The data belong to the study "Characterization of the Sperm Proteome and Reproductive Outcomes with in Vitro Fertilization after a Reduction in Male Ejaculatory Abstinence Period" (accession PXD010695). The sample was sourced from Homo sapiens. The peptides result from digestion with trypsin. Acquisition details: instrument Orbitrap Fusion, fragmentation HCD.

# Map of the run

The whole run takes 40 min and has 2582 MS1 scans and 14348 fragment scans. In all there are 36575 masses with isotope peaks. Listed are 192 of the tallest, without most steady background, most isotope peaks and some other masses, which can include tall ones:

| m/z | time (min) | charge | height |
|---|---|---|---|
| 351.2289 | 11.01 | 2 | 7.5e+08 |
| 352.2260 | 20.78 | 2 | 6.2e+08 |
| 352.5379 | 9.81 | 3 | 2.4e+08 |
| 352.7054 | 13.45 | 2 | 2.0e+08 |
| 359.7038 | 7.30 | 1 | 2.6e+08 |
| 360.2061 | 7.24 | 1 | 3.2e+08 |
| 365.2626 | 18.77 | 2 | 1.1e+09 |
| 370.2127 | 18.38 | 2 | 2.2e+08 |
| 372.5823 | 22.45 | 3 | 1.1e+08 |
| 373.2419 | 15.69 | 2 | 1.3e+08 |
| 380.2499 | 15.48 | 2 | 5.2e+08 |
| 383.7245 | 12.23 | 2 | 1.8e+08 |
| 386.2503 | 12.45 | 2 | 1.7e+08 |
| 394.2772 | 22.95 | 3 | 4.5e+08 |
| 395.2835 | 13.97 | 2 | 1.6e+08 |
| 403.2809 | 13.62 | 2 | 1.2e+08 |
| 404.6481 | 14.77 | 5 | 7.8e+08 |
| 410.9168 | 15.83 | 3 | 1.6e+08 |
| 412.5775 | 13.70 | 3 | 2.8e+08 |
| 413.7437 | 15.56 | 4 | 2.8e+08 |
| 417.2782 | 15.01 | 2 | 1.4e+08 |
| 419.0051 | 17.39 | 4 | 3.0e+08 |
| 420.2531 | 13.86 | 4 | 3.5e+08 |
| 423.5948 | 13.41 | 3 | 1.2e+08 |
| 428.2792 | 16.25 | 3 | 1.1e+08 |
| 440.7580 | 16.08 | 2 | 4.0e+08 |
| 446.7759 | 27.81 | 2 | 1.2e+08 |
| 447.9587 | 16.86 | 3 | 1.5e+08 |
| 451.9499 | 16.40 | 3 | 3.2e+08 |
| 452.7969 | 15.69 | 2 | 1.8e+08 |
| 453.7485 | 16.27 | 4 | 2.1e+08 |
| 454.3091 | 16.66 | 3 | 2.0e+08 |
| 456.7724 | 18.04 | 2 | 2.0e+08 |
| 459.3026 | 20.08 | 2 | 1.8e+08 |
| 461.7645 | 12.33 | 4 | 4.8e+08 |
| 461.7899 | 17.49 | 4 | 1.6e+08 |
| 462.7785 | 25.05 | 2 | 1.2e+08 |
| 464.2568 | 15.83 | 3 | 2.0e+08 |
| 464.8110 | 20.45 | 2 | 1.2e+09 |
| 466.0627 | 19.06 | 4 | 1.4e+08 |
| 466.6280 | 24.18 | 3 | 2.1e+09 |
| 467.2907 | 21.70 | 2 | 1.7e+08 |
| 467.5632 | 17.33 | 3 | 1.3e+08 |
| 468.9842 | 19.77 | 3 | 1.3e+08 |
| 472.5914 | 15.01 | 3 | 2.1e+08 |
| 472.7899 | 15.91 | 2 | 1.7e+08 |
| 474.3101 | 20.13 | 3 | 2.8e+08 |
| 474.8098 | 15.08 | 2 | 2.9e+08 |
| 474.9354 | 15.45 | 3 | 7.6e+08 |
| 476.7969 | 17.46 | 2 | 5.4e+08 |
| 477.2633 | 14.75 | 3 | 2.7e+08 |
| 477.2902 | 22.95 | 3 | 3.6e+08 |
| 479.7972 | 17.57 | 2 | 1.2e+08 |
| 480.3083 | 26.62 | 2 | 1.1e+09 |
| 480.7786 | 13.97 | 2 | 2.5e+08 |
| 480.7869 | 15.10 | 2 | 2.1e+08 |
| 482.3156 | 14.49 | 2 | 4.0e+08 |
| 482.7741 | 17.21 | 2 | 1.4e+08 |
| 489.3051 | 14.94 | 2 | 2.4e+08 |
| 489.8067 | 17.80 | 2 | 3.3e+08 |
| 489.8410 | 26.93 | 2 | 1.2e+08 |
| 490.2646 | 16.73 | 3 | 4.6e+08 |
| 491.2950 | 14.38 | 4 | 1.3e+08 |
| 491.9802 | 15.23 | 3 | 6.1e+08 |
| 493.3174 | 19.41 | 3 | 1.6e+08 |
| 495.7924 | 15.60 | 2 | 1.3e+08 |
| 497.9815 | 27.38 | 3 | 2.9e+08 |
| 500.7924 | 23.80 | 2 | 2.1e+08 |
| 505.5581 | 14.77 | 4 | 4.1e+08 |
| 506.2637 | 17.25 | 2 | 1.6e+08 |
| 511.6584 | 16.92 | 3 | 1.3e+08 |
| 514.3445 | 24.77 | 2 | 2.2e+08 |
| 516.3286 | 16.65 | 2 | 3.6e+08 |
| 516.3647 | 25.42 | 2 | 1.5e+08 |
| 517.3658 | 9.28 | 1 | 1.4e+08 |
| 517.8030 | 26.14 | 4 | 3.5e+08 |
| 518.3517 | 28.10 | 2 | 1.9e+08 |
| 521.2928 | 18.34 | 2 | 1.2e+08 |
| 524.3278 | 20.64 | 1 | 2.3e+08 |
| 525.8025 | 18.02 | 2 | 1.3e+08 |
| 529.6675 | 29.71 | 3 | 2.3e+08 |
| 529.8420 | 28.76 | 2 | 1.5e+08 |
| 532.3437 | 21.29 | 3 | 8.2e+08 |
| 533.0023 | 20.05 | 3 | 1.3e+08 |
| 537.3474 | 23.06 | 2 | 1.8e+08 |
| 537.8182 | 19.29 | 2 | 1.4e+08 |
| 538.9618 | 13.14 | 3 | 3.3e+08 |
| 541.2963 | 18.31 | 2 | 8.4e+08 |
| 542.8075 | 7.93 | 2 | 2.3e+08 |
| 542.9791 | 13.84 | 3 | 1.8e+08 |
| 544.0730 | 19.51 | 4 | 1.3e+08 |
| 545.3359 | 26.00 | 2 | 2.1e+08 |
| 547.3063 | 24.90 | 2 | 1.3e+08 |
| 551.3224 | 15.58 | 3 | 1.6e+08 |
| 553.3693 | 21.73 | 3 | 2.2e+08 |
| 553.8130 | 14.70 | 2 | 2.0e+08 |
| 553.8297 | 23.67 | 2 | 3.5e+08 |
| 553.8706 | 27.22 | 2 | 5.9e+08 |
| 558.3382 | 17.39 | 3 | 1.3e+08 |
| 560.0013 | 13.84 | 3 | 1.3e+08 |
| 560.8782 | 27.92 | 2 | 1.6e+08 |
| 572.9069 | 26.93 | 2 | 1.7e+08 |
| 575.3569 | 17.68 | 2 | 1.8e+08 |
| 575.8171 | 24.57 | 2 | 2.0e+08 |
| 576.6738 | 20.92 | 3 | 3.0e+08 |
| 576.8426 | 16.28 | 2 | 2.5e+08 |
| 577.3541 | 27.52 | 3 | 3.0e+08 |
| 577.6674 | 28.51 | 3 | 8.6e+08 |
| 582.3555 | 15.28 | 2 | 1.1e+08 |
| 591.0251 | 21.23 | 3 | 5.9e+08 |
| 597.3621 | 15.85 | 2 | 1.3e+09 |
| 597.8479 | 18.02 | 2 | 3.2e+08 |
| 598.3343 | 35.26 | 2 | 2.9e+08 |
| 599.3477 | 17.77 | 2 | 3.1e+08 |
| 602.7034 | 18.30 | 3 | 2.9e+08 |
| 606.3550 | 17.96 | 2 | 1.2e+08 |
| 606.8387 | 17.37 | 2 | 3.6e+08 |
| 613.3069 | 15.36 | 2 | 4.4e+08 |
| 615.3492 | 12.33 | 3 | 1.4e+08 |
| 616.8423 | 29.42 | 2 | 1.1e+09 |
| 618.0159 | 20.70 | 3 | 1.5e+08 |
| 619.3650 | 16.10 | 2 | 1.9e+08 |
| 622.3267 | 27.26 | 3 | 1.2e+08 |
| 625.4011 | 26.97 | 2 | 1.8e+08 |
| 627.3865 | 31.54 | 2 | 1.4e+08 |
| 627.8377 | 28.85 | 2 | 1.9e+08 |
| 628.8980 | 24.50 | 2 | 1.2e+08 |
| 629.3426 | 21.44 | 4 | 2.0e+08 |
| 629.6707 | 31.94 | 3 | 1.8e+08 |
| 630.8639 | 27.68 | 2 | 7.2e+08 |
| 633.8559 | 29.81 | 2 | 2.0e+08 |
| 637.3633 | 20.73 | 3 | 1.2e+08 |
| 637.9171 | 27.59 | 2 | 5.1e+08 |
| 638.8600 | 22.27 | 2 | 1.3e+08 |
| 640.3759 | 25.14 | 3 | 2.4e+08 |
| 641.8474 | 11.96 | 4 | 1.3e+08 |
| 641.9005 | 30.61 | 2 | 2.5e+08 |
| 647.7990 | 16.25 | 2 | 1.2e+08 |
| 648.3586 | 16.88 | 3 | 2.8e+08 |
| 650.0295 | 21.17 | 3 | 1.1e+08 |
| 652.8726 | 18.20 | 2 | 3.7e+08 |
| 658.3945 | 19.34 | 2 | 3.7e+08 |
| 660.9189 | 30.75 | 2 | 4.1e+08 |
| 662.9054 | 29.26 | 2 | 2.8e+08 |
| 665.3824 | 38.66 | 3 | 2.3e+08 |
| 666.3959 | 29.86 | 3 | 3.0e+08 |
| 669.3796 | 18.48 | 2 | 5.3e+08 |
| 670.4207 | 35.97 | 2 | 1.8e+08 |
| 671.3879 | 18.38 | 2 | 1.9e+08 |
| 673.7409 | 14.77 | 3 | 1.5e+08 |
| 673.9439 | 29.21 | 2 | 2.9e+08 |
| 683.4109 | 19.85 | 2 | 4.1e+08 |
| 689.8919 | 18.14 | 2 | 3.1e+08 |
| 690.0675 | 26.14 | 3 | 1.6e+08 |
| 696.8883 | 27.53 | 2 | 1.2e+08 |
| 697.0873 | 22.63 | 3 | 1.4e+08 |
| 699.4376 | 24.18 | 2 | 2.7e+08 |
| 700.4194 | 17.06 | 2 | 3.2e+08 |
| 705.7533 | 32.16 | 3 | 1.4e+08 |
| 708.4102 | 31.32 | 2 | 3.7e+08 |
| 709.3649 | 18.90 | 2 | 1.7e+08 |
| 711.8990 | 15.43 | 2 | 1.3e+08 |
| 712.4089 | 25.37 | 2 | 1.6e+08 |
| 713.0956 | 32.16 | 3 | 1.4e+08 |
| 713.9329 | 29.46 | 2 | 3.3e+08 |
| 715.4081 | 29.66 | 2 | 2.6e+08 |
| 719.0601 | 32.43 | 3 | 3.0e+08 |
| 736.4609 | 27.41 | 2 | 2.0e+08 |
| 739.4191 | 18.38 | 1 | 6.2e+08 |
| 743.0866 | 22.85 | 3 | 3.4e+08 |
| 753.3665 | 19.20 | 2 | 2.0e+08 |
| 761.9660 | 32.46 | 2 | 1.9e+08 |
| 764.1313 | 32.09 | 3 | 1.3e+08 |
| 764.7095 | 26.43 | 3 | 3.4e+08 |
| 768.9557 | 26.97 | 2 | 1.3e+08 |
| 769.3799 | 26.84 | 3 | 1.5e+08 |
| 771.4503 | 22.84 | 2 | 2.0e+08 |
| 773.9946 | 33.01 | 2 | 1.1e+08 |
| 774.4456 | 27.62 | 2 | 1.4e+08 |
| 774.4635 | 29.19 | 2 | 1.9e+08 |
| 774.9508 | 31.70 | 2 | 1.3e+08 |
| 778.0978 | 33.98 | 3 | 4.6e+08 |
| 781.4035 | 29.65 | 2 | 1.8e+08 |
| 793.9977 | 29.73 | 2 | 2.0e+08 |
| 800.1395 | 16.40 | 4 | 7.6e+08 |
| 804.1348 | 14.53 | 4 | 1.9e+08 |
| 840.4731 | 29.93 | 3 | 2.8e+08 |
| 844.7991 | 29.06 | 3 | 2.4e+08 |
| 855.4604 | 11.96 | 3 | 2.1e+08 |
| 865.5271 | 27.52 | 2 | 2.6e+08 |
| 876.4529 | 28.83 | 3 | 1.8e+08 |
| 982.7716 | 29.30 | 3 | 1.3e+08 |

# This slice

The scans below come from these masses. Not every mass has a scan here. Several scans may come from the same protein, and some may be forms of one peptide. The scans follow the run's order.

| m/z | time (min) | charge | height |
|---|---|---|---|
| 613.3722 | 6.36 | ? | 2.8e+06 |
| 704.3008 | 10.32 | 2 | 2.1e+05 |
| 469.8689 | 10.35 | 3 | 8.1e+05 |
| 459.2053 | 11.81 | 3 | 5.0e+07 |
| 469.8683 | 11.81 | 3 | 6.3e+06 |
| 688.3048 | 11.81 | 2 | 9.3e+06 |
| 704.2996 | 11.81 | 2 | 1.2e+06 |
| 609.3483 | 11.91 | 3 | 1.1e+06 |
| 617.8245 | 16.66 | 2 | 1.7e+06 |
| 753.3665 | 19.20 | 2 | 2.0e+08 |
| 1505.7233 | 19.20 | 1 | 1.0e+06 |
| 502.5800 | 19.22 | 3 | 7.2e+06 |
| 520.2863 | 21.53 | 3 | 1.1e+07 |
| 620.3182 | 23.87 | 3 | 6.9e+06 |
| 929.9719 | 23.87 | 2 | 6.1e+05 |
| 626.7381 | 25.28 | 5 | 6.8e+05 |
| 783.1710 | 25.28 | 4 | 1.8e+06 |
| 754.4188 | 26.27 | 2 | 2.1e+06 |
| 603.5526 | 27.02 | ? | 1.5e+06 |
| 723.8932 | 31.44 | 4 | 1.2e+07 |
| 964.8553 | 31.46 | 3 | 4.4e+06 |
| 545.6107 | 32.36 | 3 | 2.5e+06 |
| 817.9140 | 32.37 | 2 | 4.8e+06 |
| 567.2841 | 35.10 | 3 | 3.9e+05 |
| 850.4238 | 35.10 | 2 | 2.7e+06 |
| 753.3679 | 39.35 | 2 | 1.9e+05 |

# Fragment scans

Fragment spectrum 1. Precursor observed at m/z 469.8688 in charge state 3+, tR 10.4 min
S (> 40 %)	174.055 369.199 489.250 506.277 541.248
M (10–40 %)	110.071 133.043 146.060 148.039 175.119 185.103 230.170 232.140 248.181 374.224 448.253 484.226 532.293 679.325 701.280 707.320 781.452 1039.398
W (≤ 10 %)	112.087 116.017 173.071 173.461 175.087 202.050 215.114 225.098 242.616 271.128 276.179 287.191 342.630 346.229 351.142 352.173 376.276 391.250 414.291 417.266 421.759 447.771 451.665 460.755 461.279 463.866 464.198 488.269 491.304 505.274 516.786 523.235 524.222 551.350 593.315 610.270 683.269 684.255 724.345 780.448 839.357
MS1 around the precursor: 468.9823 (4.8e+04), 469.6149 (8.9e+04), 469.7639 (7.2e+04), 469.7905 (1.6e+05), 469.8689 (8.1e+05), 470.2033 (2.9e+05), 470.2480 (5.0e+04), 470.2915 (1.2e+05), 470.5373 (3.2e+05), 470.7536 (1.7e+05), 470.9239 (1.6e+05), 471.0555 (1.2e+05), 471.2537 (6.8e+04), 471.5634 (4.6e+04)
Assignment: (+229.16)-GSDW(+31.99)C(+57.02)GDHGR
Match confidence: fairly high, 90%
Protein: Lysozyme-like protein 4 (LYZL4, Q96KX0)
Labelled peaks: 175.12 (y1) | 232.14 (y2) | 369.20 (y3) | 185.10 (y3^2) | 484.23 (y4) | 242.62 (y4^2) | 541.25 (y5) | 271.13 (y5^2) | 701.28 (y6) | 351.14 (y6^2) | 287.19 (b1) | 374.22 (b2) | 489.25 (b3) | 707.32 (b4) | 1039.40 (b7) | 215.11 (y2-17) | 352.17 (y3-17) | 523.24 (y5-18) | 524.22 (y5-17) | 683.27 (y6-18) | 684.26 (y6-17) | 342.63 (y6-17^2) | 451.67 (y7-17^2) | 346.23 (a2) | 679.33 (a4) | 463.87 (precursor-18^3) | 110.07 (imm H) | 112.09 (imm R-17) | 133.04 (imm C(cam)) | 230.17 (cleaved tag) | 464.20 (precursor-18^3 iso1)

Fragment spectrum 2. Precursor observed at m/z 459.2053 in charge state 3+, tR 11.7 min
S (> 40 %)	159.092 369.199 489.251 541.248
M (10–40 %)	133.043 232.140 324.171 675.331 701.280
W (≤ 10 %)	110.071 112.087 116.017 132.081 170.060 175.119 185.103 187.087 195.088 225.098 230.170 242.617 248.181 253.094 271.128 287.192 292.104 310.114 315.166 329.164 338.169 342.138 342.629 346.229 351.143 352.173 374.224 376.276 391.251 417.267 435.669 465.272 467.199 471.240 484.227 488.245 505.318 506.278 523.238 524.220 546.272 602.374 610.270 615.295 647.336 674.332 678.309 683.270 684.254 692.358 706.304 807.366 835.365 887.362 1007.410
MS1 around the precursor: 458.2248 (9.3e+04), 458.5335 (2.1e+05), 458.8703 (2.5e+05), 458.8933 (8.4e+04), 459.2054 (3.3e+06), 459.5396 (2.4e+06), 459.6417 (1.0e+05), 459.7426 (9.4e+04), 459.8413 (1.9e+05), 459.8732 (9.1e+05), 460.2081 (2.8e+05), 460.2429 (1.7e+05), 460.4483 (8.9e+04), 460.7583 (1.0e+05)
Relative to scan 1, the neutral mass is about 31.99 Da lighter. The peaks in common include that scan's y3, y3^2, y4, y4^2, y5, y5^2, y6 and y6^2. Moved by the same mass: scan 1's b4 to 675.33, b7 to 1007.41.
Assignment: (+229.16)-GSDWC(+57.02)GDHGR
Match confidence: high, 99%
Protein: Lysozyme-like protein 4 (LYZL4, Q96KX0)
Labelled peaks: 175.12 (y1) | 232.14 (y2) | 369.20 (y3) | 185.10 (y3^2) | 484.23 (y4) | 242.62 (y4^2) | 541.25 (y5) | 271.13 (y5^2) | 701.28 (y6) | 351.14 (y6^2) | 887.36 (y7) | 287.19 (b1) | 374.22 (b2) | 489.25 (b3) | 675.33 (b4) | 835.37 (b5) | 1007.41 (b7) | 352.17 (y3-17) | 467.20 (y4-17) | 523.24 (y5-18) | 524.22 (y5-17) | 683.27 (y6-18) | 684.25 (y6-17) | 342.14 (y6-18^2) | 342.63 (y6-17^2) | 435.67 (y7-17^2) | 471.24 (b3-18) | 346.23 (a2) | 647.34 (a4) | 807.37 (a5) | 195.09 (int(HG)) | 225.10 (int(DH-28)) | 253.09 (int(DH)) | 310.11 (int(GDH)) | 110.07 (imm H) | 112.09 (imm R-17) | 133.04 (imm C(cam)) | 159.09 (imm W) | 230.17 (cleaved tag)

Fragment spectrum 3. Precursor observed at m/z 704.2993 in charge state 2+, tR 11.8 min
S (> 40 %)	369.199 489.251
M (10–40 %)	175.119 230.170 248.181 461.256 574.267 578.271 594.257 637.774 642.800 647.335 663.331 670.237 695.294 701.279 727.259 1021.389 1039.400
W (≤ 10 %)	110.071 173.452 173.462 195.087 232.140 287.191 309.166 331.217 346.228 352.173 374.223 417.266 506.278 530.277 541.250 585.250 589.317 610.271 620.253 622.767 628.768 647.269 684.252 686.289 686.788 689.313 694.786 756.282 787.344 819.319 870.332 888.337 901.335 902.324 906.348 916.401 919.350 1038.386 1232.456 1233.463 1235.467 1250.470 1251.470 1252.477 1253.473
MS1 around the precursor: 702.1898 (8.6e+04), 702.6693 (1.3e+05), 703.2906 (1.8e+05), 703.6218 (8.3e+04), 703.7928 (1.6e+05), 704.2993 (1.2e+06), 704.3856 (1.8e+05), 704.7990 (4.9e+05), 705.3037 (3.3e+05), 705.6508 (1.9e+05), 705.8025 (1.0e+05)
The same neutral mass as scan 1, at another charge. Recurring here: scan 1's b2, b3, b7, y1, y2, y3, y5 and y6.
Assignment: (+229.16)-GSDW(+31.99)C(+57.02)GDHGR
Match confidence: fairly high, 90%
Protein: Lysozyme-like protein 4 (LYZL4, Q96KX0)
Labelled peaks: 175.12 (y1) | 232.14 (y2) | 369.20 (y3) | 541.25 (y5) | 701.28 (y6) | 919.35 (y7) | 287.19 (b1) | 374.22 (b2) | 489.25 (b3) | 1039.40 (b7) | 352.17 (y3-17) | 684.25 (y6-17) | 901.34 (y7-18) | 902.32 (y7-17) | 689.31 (b4-18) | 1021.39 (b7-18) | 346.23 (a2) | 461.26 (a3) | 695.29 (precursor-18^2) | 195.09 (int(HG)) | 110.07 (imm H) | 230.17 (cleaved tag)

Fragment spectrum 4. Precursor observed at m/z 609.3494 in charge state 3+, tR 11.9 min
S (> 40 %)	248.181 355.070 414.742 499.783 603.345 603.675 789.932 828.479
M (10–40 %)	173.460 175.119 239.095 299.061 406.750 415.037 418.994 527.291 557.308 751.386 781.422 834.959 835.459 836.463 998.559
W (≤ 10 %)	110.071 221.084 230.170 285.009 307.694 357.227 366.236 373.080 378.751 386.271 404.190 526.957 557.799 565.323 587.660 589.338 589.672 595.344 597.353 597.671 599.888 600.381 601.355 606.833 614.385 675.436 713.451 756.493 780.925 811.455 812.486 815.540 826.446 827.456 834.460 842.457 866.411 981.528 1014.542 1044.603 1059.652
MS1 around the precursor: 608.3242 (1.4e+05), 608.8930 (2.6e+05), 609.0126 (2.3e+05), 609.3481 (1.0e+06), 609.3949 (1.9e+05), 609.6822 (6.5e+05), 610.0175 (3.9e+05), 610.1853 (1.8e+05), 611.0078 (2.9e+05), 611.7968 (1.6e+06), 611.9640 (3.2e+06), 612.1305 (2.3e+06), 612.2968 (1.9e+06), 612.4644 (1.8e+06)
Assignment: unassigned

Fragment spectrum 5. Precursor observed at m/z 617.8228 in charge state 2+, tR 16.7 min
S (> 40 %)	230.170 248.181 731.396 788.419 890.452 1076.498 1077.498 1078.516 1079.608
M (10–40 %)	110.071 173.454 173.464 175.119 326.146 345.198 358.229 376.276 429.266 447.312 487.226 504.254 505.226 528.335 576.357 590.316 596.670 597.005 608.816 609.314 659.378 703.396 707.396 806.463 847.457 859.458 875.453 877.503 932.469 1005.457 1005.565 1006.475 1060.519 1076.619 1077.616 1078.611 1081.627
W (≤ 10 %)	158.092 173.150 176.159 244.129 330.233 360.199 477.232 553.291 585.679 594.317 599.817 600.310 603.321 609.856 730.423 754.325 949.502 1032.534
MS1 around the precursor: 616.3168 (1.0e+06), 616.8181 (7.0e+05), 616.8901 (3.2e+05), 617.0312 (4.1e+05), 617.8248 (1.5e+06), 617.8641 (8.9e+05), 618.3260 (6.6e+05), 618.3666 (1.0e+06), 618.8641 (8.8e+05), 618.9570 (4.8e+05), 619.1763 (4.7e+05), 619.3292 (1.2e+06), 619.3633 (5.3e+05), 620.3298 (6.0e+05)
Assignment: (+229.16)-DC(+57.02)LIGSGQR
Match confidence: high, 99%
Protein: Translation initiation factor eIF2B subunit gamma (EIF2B3, Q9NR50)
Labelled peaks: 175.12 (y1) | 360.20 (y3) | 504.25 (y5) | 730.42 (y7) | 890.45 (y8) | 345.20 (b1) | 505.23 (b2) | 731.40 (b4) | 788.42 (b5) | 875.45 (b6) | 932.47 (b7) | 1060.52 (b8) | 158.09 (y1-17) | 600.31 (b3-18) | 477.23 (a2) | 590.32 (a3) | 847.46 (a6) | 1032.53 (a8) | 608.82 (precursor-18^2) | 609.31 (precursor-17^2) | 230.17 (cleaved tag)

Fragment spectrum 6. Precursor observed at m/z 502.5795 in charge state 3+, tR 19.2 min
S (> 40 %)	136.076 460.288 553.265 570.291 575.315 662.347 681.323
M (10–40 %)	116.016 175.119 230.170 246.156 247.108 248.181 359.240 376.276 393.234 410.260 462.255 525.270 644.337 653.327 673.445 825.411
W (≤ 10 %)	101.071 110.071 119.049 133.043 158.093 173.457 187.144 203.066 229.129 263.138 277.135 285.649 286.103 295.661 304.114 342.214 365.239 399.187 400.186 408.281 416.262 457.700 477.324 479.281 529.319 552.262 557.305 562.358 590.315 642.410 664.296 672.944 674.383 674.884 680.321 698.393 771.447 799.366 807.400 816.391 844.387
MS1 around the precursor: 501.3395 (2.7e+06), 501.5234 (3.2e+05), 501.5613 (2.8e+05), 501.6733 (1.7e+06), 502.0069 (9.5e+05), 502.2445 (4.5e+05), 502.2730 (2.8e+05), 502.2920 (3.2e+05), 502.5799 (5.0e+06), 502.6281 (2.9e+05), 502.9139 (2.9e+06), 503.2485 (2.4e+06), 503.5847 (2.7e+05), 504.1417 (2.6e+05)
Assignment: (+229.16)-YC(+57.02)QYSDTLAR
Match confidence: high, 99%
Protein: Lysozyme-like protein 4 (LYZL4, Q96KX0)
Labelled peaks: 175.12 (y1) | 246.16 (y2) | 359.24 (y3) | 460.29 (y4) | 575.32 (y5) | 662.35 (y6) | 825.41 (y7) | 393.23 (b1) | 553.27 (b2) | 681.32 (b3) | 844.39 (b4) | 158.09 (y1-17) | 229.13 (y2-17) | 342.21 (y3-17) | 557.31 (y5-18) | 644.34 (y6-18) | 807.40 (y7-18) | 664.30 (b3-17) | 365.24 (a1) | 525.27 (a2) | 653.33 (a3) | 816.39 (a4) | 203.07 (int(SD)) | 286.10 (int(SDT-18)) | 304.11 (int(SDT)) | 101.07 (imm Q) | 133.04 (imm C(cam)) | 136.08 (imm Y) | 230.17 (cleaved tag)

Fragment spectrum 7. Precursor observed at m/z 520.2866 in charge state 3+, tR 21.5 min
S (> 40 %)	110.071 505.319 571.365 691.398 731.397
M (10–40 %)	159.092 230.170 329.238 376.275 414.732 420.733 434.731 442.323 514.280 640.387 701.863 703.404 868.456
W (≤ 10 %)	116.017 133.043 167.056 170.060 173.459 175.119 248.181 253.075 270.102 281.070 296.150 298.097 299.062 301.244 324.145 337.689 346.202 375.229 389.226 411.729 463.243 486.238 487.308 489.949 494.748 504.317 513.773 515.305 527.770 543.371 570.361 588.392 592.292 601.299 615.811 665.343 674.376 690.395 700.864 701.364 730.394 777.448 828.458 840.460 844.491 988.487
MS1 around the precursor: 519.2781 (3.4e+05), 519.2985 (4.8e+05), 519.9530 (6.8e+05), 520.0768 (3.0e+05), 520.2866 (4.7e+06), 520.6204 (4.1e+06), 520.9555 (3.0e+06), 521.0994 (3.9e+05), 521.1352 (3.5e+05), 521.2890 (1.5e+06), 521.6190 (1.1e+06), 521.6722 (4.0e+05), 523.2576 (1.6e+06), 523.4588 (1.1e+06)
Assignment: (+229.16)-VLEC(+57.02)HWEK(+229.16)
Match confidence: high, 99%
Protein: Epididymal secretory protein E3-alpha (EDDM3A, Q14507)
Labelled peaks: 376.28 (y1) | 505.32 (y2) | 691.40 (y3) | 346.20 (y3^2) | 828.46 (y4) | 414.73 (y4^2) | 988.49 (y5) | 494.75 (y5^2) | 615.81 (y7^2) | 329.24 (b1) | 442.32 (b2) | 571.37 (b3) | 731.40 (b4) | 868.46 (b5) | 434.73 (b5^2) | 527.77 (b6^2) | 592.29 (b7^2) | 487.31 (y2-18) | 674.38 (y3-17) | 337.69 (y3-17^2) | 486.24 (y5-17^2) | 301.24 (a1) | 543.37 (a3) | 703.40 (a4) | 840.46 (a5) | 514.28 (precursor-18^3) | 270.10 (int(C(+57.02)H-28)) | 296.15 (int(HW-28)) | 298.10 (int(C(+57.02)H)) | 324.15 (int(HW)) | 110.07 (imm H) | 133.04 (imm C(cam)) | 159.09 (imm W) | 230.17 (cleaved tag)

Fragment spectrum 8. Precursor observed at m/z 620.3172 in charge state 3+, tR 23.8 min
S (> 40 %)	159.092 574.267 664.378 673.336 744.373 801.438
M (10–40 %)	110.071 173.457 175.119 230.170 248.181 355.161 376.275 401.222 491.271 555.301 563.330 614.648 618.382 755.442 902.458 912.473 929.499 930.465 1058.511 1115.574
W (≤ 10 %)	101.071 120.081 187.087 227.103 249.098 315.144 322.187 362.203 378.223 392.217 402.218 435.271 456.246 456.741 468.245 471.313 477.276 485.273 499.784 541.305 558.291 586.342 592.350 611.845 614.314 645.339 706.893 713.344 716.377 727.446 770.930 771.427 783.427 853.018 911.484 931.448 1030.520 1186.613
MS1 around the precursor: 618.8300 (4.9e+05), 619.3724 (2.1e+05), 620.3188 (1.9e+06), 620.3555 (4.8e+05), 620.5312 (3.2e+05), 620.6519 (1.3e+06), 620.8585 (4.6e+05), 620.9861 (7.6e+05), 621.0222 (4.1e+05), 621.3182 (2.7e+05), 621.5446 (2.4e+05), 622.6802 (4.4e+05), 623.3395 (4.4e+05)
Assignment: (+229.16)-GDGDVAWQHTQLFR
Match confidence: high, 99%
Protein: Peptide-N(4)-(N-acetyl-beta-glucosaminyl)asparagine amidase (NGLY1, Q96IV0)
Labelled peaks: 175.12 (y1) | 322.19 (y2) | 435.27 (y3) | 563.33 (y4) | 664.38 (y5) | 801.44 (y6) | 401.22 (y6^2) | 929.50 (y7) | 1115.57 (y8) | 558.29 (y8^2) | 1186.61 (y9) | 402.22 (b2) | 574.27 (b4) | 673.34 (b5) | 744.37 (b6) | 1058.51 (b8) | 783.43 (y6-18) | 392.22 (y6-18^2) | 911.48 (y7-18) | 912.47 (y7-17) | 456.25 (y7-18^2) | 456.74 (y7-17^2) | 645.34 (a5) | 716.38 (a6) | 1030.52 (a8) | 614.31 (precursor-18^3) | 614.65 (precursor-17^3) | 315.14 (int(WQ)) | 101.07 (imm Q) | 110.07 (imm H) | 120.08 (imm F) | 159.09 (imm W) | 230.17 (cleaved tag)

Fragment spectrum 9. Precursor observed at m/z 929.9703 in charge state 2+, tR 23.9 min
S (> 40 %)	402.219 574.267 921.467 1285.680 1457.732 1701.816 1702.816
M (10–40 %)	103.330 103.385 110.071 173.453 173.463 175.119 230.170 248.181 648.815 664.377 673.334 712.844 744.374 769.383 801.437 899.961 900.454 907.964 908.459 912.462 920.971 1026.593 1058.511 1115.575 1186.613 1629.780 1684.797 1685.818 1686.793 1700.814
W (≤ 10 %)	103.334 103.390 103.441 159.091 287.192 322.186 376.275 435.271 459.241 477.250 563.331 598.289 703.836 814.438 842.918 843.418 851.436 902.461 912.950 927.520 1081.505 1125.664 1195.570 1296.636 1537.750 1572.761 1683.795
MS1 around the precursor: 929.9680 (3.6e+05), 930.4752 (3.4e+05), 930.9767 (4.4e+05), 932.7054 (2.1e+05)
Same neutral mass as scan 8, at another charge and at about the same time. Shared peaks include scan 8's y1, y2, y3, y4, y5, y6, y8 and y9.
Assignment: (+229.16)-GDGDVAWQHTQLFR
Match confidence: high, 99%
Protein: Peptide-N(4)-(N-acetyl-beta-glucosaminyl)asparagine amidase (NGLY1, Q96IV0)
Labelled peaks: 175.12 (y1) | 322.19 (y2) | 435.27 (y3) | 563.33 (y4) | 664.38 (y5) | 801.44 (y6) | 1115.58 (y8) | 1186.61 (y9) | 1285.68 (y10) | 1457.73 (y12) | 1572.76 (y13) | 287.19 (b1) | 402.22 (b2) | 459.24 (b3) | 574.27 (b4) | 673.33 (b5) | 744.37 (b6) | 1058.51 (b8) | 1195.57 (b9) | 598.29 (b9^2) | 648.82 (b10^2) | 712.84 (b11^2) | 1537.75 (b12) | 769.38 (b12^2) | 842.92 (b13^2) | 912.46 (y7-17) | 703.84 (b11-18^2) | 920.97 (precursor-18^2) | 921.47 (precursor-17^2) | 110.07 (imm H) | 159.09 (imm W) | 230.17 (cleaved tag) | 843.42 (b13^2 iso1)

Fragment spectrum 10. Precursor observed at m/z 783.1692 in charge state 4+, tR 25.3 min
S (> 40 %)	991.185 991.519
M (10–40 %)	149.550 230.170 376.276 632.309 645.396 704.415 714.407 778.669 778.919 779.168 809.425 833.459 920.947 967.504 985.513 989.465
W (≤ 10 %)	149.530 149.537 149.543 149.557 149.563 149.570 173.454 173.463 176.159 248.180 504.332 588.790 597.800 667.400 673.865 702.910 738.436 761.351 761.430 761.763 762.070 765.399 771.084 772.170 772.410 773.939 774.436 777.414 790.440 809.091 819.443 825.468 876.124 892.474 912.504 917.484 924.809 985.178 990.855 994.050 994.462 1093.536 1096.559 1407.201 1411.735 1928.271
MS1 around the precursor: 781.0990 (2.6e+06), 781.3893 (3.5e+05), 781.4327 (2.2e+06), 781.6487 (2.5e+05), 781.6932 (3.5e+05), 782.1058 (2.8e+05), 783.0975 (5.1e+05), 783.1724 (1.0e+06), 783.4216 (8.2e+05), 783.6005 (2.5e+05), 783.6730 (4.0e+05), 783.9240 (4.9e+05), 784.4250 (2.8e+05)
Assignment: (+229.16)-GTEDELDK(+229.16)YSEDLK(+229.16)DAQEK(+229.16)
Match confidence: high, 99%
Protein: Isoform 2 of Tropomyosin alpha-4 chain (TPM4, P67936-2)
Labelled peaks: 376.28 (y1) | 704.42 (y4) | 819.44 (y5) | 645.40 (y7^2) | 702.91 (y8^2) | 892.47 (y11^2) | 714.41 (y12^3) | 790.44 (y14^3) | 833.46 (y15^3) | 632.31 (b4) | 761.35 (b5) | 989.47 (b7) | 673.87 (b8^2) | 920.95 (b12^2) | 771.08 (b14^3) | 809.43 (b15^3) | 778.67 (precursor-18^4) | 778.92 (precursor-17^4) | 230.17 (cleaved tag) | 779.17 (precursor-17^4 iso1)

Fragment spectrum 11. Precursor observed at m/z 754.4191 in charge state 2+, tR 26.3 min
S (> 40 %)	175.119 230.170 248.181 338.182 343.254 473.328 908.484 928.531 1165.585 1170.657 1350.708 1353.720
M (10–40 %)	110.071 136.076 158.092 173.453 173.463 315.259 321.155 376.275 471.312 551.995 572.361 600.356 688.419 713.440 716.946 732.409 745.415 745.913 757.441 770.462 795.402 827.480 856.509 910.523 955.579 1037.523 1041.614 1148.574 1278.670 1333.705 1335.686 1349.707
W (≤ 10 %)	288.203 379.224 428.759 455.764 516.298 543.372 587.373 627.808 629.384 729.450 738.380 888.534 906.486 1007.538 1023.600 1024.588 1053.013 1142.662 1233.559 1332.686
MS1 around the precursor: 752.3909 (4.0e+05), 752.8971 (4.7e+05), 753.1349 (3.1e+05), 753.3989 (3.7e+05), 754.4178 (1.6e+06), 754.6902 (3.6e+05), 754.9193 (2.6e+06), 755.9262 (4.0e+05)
Assignment: (+229.16)-LQELGGTLEYR
Match confidence: high, 99%
Protein: Thiamine-triphosphatase (THTPA, Q9BU02)
Labelled peaks: 175.12 (y1) | 338.18 (y2) | 738.38 (y6) | 795.40 (y7) | 908.48 (y8) | 1037.52 (y9) | 1165.59 (y10) | 343.25 (b1) | 471.31 (b2) | 600.36 (b3) | 713.44 (b4) | 770.46 (b5) | 827.48 (b6) | 928.53 (b7) | 1041.61 (b8) | 1170.66 (b9) | 158.09 (y1-17) | 321.16 (y2-17) | 910.52 (b7-18) | 1023.60 (b8-18) | 1024.59 (b8-17) | 315.26 (a1) | 572.36 (a3) | 1142.66 (a9) | 745.42 (precursor-18^2) | 745.91 (precursor-17^2) | 136.08 (imm Y) | 230.17 (cleaved tag)

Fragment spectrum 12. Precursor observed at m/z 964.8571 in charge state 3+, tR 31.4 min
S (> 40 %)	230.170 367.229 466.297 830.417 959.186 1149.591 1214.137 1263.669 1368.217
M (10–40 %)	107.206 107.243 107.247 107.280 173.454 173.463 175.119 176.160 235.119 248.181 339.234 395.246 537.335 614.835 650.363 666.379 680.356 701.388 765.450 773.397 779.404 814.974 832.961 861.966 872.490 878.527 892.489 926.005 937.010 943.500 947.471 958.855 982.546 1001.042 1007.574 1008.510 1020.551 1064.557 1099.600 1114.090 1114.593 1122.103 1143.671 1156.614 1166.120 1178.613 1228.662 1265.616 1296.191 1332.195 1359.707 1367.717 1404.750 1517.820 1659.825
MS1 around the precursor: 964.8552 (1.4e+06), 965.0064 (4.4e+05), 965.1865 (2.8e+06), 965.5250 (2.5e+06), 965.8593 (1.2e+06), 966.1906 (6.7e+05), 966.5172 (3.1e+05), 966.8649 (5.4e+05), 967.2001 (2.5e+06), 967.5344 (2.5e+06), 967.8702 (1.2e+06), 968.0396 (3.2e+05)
Assignment: (+229.16)-HVAEVLEYTK(+229.16)DEQLESLFQR
Match confidence: high, 99%
Protein: Eukaryotic translation initiation factor 2 subunit 1 (EIF2S1, P05198)
Labelled peaks: 175.12 (y1) | 650.36 (y5) | 779.40 (y6) | 892.49 (y7) | 1020.55 (y8) | 1149.59 (y9) | 861.97 (y12^2) | 943.50 (y13^2) | 1064.56 (y15^2) | 1114.09 (y16^2) | 1178.61 (y17^2) | 1214.14 (y18^2) | 1263.67 (y19^2) | 367.23 (b1) | 466.30 (b2) | 537.34 (b3) | 666.38 (b4) | 765.45 (b5) | 878.53 (b6) | 1007.57 (b7) | 814.97 (b10^2) | 872.49 (b11^2) | 937.01 (b12^2) | 1001.04 (b13^2) | 1122.10 (b15^2) | 1156.61 (b16-18^2) | 339.23 (a1) | 958.86 (precursor-18^3) | 959.19 (precursor-17^3) | 230.17 (cleaved tag) | 1114.59 (y16^2 iso1)

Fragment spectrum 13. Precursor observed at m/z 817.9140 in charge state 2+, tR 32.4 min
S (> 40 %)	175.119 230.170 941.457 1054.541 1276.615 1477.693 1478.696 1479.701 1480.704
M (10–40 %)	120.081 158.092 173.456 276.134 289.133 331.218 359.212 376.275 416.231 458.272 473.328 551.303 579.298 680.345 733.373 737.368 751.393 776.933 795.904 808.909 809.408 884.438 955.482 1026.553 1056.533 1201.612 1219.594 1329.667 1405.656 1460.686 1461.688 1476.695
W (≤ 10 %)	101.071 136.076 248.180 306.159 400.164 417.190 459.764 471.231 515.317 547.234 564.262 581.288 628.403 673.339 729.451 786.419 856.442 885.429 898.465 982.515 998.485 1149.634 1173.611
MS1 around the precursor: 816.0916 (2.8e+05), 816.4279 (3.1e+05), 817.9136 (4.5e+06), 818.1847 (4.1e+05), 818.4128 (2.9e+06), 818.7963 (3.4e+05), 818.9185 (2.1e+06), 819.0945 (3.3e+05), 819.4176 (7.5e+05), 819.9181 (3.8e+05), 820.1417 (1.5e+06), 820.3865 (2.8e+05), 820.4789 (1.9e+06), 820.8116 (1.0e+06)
Assignment: (+229.16)-EGYTGFGLFQMR
Match confidence: high, 99%
Protein: Lysozyme-like protein 4 (LYZL4, Q96KX0)
Labelled peaks: 175.12 (y1) | 306.16 (y2) | 581.29 (y4) | 751.39 (y6) | 898.47 (y7) | 955.48 (y8) | 1056.53 (y9) | 1219.59 (y10) | 1276.62 (y11) | 359.21 (b1) | 416.23 (b2) | 579.30 (b3) | 680.35 (b4) | 737.37 (b5) | 884.44 (b6) | 941.46 (b7) | 1054.54 (b8) | 1201.61 (b9) | 1329.67 (b10) | 158.09 (y1-17) | 289.13 (y2-17) | 417.19 (y3-17) | 564.26 (y4-17) | 331.22 (a1) | 551.30 (a3) | 856.44 (a6) | 1026.55 (a8) | 1173.61 (a9) | 808.91 (precursor-18^2) | 809.41 (precursor-17^2) | 276.13 (int(FQ)) | 101.07 (imm Q) | 120.08 (imm F) | 136.08 (imm Y) | 230.17 (cleaved tag)

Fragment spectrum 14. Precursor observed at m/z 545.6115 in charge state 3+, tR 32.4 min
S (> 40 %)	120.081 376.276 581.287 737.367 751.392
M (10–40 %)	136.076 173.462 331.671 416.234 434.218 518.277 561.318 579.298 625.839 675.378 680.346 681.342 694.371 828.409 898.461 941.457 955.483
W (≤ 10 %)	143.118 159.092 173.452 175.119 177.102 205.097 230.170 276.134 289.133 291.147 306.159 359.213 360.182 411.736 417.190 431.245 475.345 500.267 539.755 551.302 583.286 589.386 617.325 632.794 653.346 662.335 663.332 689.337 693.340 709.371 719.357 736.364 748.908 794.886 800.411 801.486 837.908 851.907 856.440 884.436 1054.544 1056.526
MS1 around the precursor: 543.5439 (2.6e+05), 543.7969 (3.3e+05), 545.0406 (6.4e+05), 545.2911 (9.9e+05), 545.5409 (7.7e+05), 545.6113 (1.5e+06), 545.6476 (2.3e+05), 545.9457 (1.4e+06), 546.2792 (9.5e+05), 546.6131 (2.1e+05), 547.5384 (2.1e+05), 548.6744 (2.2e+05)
Same neutral mass as scan 13, at another charge and at about the same time. Recurring here: that scan's b8, y1, y2, y4, y6, y7, y8 and y9.
Assignment: (+229.16)-EGYTGFGLFQMR
Match confidence: high, 99%
Protein: Lysozyme-like protein 4 (LYZL4, Q96KX0)
Labelled peaks: 175.12 (y1) | 306.16 (y2) | 434.22 (y3) | 581.29 (y4) | 291.15 (y4^2) | 694.37 (y5) | 751.39 (y6) | 898.46 (y7) | 955.48 (y8) | 1056.53 (y9) | 359.21 (b1) | 416.23 (b2) | 579.30 (b3) | 680.35 (b4) | 737.37 (b5) | 884.44 (b6) | 941.46 (b7) | 1054.54 (b8) | 289.13 (y2-17) | 417.19 (y3-17) | 662.34 (b4-18) | 719.36 (b5-18) | 551.30 (a3) | 709.37 (a5) | 856.44 (a6) | 177.10 (int(GF-28)) | 205.10 (int(GF)) | 276.13 (int(FQ)) | 120.08 (imm F) | 136.08 (imm Y) | 230.17 (cleaved tag)

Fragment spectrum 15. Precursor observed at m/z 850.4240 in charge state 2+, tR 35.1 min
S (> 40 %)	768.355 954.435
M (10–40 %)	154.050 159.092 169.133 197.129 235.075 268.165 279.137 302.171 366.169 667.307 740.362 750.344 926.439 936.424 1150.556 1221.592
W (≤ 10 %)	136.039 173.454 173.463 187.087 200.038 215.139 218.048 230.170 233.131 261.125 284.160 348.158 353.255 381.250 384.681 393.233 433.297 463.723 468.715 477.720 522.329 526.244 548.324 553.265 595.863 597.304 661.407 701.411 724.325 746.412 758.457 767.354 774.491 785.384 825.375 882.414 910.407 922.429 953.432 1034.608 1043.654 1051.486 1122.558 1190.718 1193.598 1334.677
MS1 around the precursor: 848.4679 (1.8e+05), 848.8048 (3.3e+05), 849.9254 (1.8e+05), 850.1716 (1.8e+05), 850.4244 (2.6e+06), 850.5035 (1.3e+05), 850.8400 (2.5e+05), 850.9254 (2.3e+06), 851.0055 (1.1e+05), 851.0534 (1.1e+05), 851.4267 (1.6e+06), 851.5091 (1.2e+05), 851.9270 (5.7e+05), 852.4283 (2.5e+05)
Assignment: (+229.16)-YC(+57.02)NTWPVAISM(+15.99)L
Match confidence: high, 99%
Protein: Sorbitol dehydrogenase (SORD, Q00796)
Labelled peaks: 279.14 (y2) | 366.17 (y3) | 746.41 (y7) | 393.23 (b1) | 553.27 (b2) | 667.31 (b3) | 768.36 (b4) | 954.44 (b5) | 1051.49 (b6) | 1150.56 (b7) | 1221.59 (b8) | 1334.68 (b9) | 215.14 (y2-64) | 261.13 (y2-18) | 302.17 (y3-64) | 348.16 (y3-18) | 750.34 (b4-18) | 936.42 (b5-18) | 740.36 (a4) | 926.44 (a5) | 1122.56 (a7) | 1193.60 (a8) | 169.13 (int(PV-28)) | 197.13 (int(PV)) | 235.08 (int(SM(+15.99))) | 268.17 (int(PVA)) | 381.25 (int(PVAI)) | 159.09 (imm W) | 230.17 (cleaved tag)

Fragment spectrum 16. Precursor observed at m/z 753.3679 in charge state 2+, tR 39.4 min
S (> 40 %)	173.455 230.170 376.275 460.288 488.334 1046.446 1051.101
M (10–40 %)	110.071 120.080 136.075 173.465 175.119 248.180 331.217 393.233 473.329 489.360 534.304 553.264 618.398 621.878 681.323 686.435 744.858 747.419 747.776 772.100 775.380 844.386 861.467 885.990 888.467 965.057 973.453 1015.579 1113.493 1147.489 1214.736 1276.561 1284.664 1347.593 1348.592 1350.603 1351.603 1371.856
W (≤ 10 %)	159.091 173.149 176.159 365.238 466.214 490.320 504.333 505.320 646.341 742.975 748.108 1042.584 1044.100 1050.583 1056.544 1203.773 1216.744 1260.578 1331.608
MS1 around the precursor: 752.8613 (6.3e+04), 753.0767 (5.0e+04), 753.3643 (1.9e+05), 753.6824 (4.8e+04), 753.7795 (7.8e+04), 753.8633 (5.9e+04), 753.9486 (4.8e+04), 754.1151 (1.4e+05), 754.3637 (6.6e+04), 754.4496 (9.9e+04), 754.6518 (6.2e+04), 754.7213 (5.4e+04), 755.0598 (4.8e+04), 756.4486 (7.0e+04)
The same neutral mass as scan 6, in a different charge state, but 20 min later. Shared peaks include that scan's b1, b2, b3, b4, y1 and y4.
Assignment: (+229.16)-YC(+57.02)QYSDTLAR
Match confidence: high, 99%
Protein: Lysozyme-like protein 4 (LYZL4, Q96KX0)
Labelled peaks: 175.12 (y1) | 460.29 (y4) | 1113.49 (y9) | 393.23 (b1) | 553.26 (b2) | 681.32 (b3) | 844.39 (b4) | 1046.45 (b6) | 1147.49 (b7) | 1260.58 (b8) | 1331.61 (b9) | 365.24 (a1) | 744.86 (precursor-17^2) | 136.08 (imm Y) | 230.17 (cleaved tag)

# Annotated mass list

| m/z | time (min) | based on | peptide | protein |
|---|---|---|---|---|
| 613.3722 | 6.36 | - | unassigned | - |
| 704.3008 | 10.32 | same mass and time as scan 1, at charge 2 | (+229.16)-GSDW(+31.99)C(+57.02)GDHGR | LYZL4 |
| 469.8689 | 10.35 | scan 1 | (+229.16)-GSDW(+31.99)C(+57.02)GDHGR | LYZL4 |
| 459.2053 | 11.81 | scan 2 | (+229.16)-GSDWC(+57.02)GDHGR | LYZL4 |
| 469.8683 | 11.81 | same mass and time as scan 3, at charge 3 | (+229.16)-GSDW(+31.99)C(+57.02)GDHGR | LYZL4 |
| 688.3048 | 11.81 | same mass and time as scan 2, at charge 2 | (+229.16)-GSDWC(+57.02)GDHGR | LYZL4 |
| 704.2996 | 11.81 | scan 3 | (+229.16)-GSDW(+31.99)C(+57.02)GDHGR | LYZL4 |
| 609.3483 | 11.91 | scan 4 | unassigned | - |
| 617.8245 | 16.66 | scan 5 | (+229.16)-DC(+57.02)LIGSGQR | EIF2B3 |
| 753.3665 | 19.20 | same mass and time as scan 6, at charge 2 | (+229.16)-YC(+57.02)QYSDTLAR | LYZL4 |
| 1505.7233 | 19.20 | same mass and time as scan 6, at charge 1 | (+229.16)-YC(+57.02)QYSDTLAR | LYZL4 |
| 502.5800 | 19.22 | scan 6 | (+229.16)-YC(+57.02)QYSDTLAR | LYZL4 |
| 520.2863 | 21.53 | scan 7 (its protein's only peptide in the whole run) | (+229.16)-VLEC(+57.02)HWEK(+229.16) | EDDM3A (rests on one peptide) |
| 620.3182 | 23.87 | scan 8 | (+229.16)-GDGDVAWQHTQLFR | NGLY1 |
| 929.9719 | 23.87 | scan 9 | (+229.16)-GDGDVAWQHTQLFR | NGLY1 |
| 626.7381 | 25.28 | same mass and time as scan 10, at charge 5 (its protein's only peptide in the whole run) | (+229.16)-GTEDELDK(+229.16)YSEDLK(+229.16)DAQEK(+229.16) | TPM4 (rests on one peptide) |
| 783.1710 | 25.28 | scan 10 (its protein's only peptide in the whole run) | (+229.16)-GTEDELDK(+229.16)YSEDLK(+229.16)DAQEK(+229.16) | TPM4 (rests on one peptide) |
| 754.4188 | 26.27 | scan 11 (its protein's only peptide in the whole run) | (+229.16)-LQELGGTLEYR | THTPA (rests on one peptide) |
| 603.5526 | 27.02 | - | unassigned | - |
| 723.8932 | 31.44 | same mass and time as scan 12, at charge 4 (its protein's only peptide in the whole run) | (+229.16)-HVAEVLEYTK(+229.16)DEQLESLFQR | EIF2S1 (rests on one peptide) |
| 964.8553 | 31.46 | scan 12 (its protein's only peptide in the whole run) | (+229.16)-HVAEVLEYTK(+229.16)DEQLESLFQR | EIF2S1 (rests on one peptide) |
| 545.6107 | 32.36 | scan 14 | (+229.16)-EGYTGFGLFQMR | LYZL4 |
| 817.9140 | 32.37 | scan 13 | (+229.16)-EGYTGFGLFQMR | LYZL4 |
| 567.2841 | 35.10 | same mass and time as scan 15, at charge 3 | (+229.16)-YC(+57.02)NTWPVAISM(+15.99)L | SORD |
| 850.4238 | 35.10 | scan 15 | (+229.16)-YC(+57.02)NTWPVAISM(+15.99)L | SORD |
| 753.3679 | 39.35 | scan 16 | (+229.16)-YC(+57.02)QYSDTLAR | LYZL4 |

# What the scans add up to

- Scans 1, 2, 3, 6, 13, 14 and 16: 3 peptides of Lysozyme-like protein 4 (LYZL4, Q96KX0). These scans cover residues 68-89 and 130-139 of its 146 residues.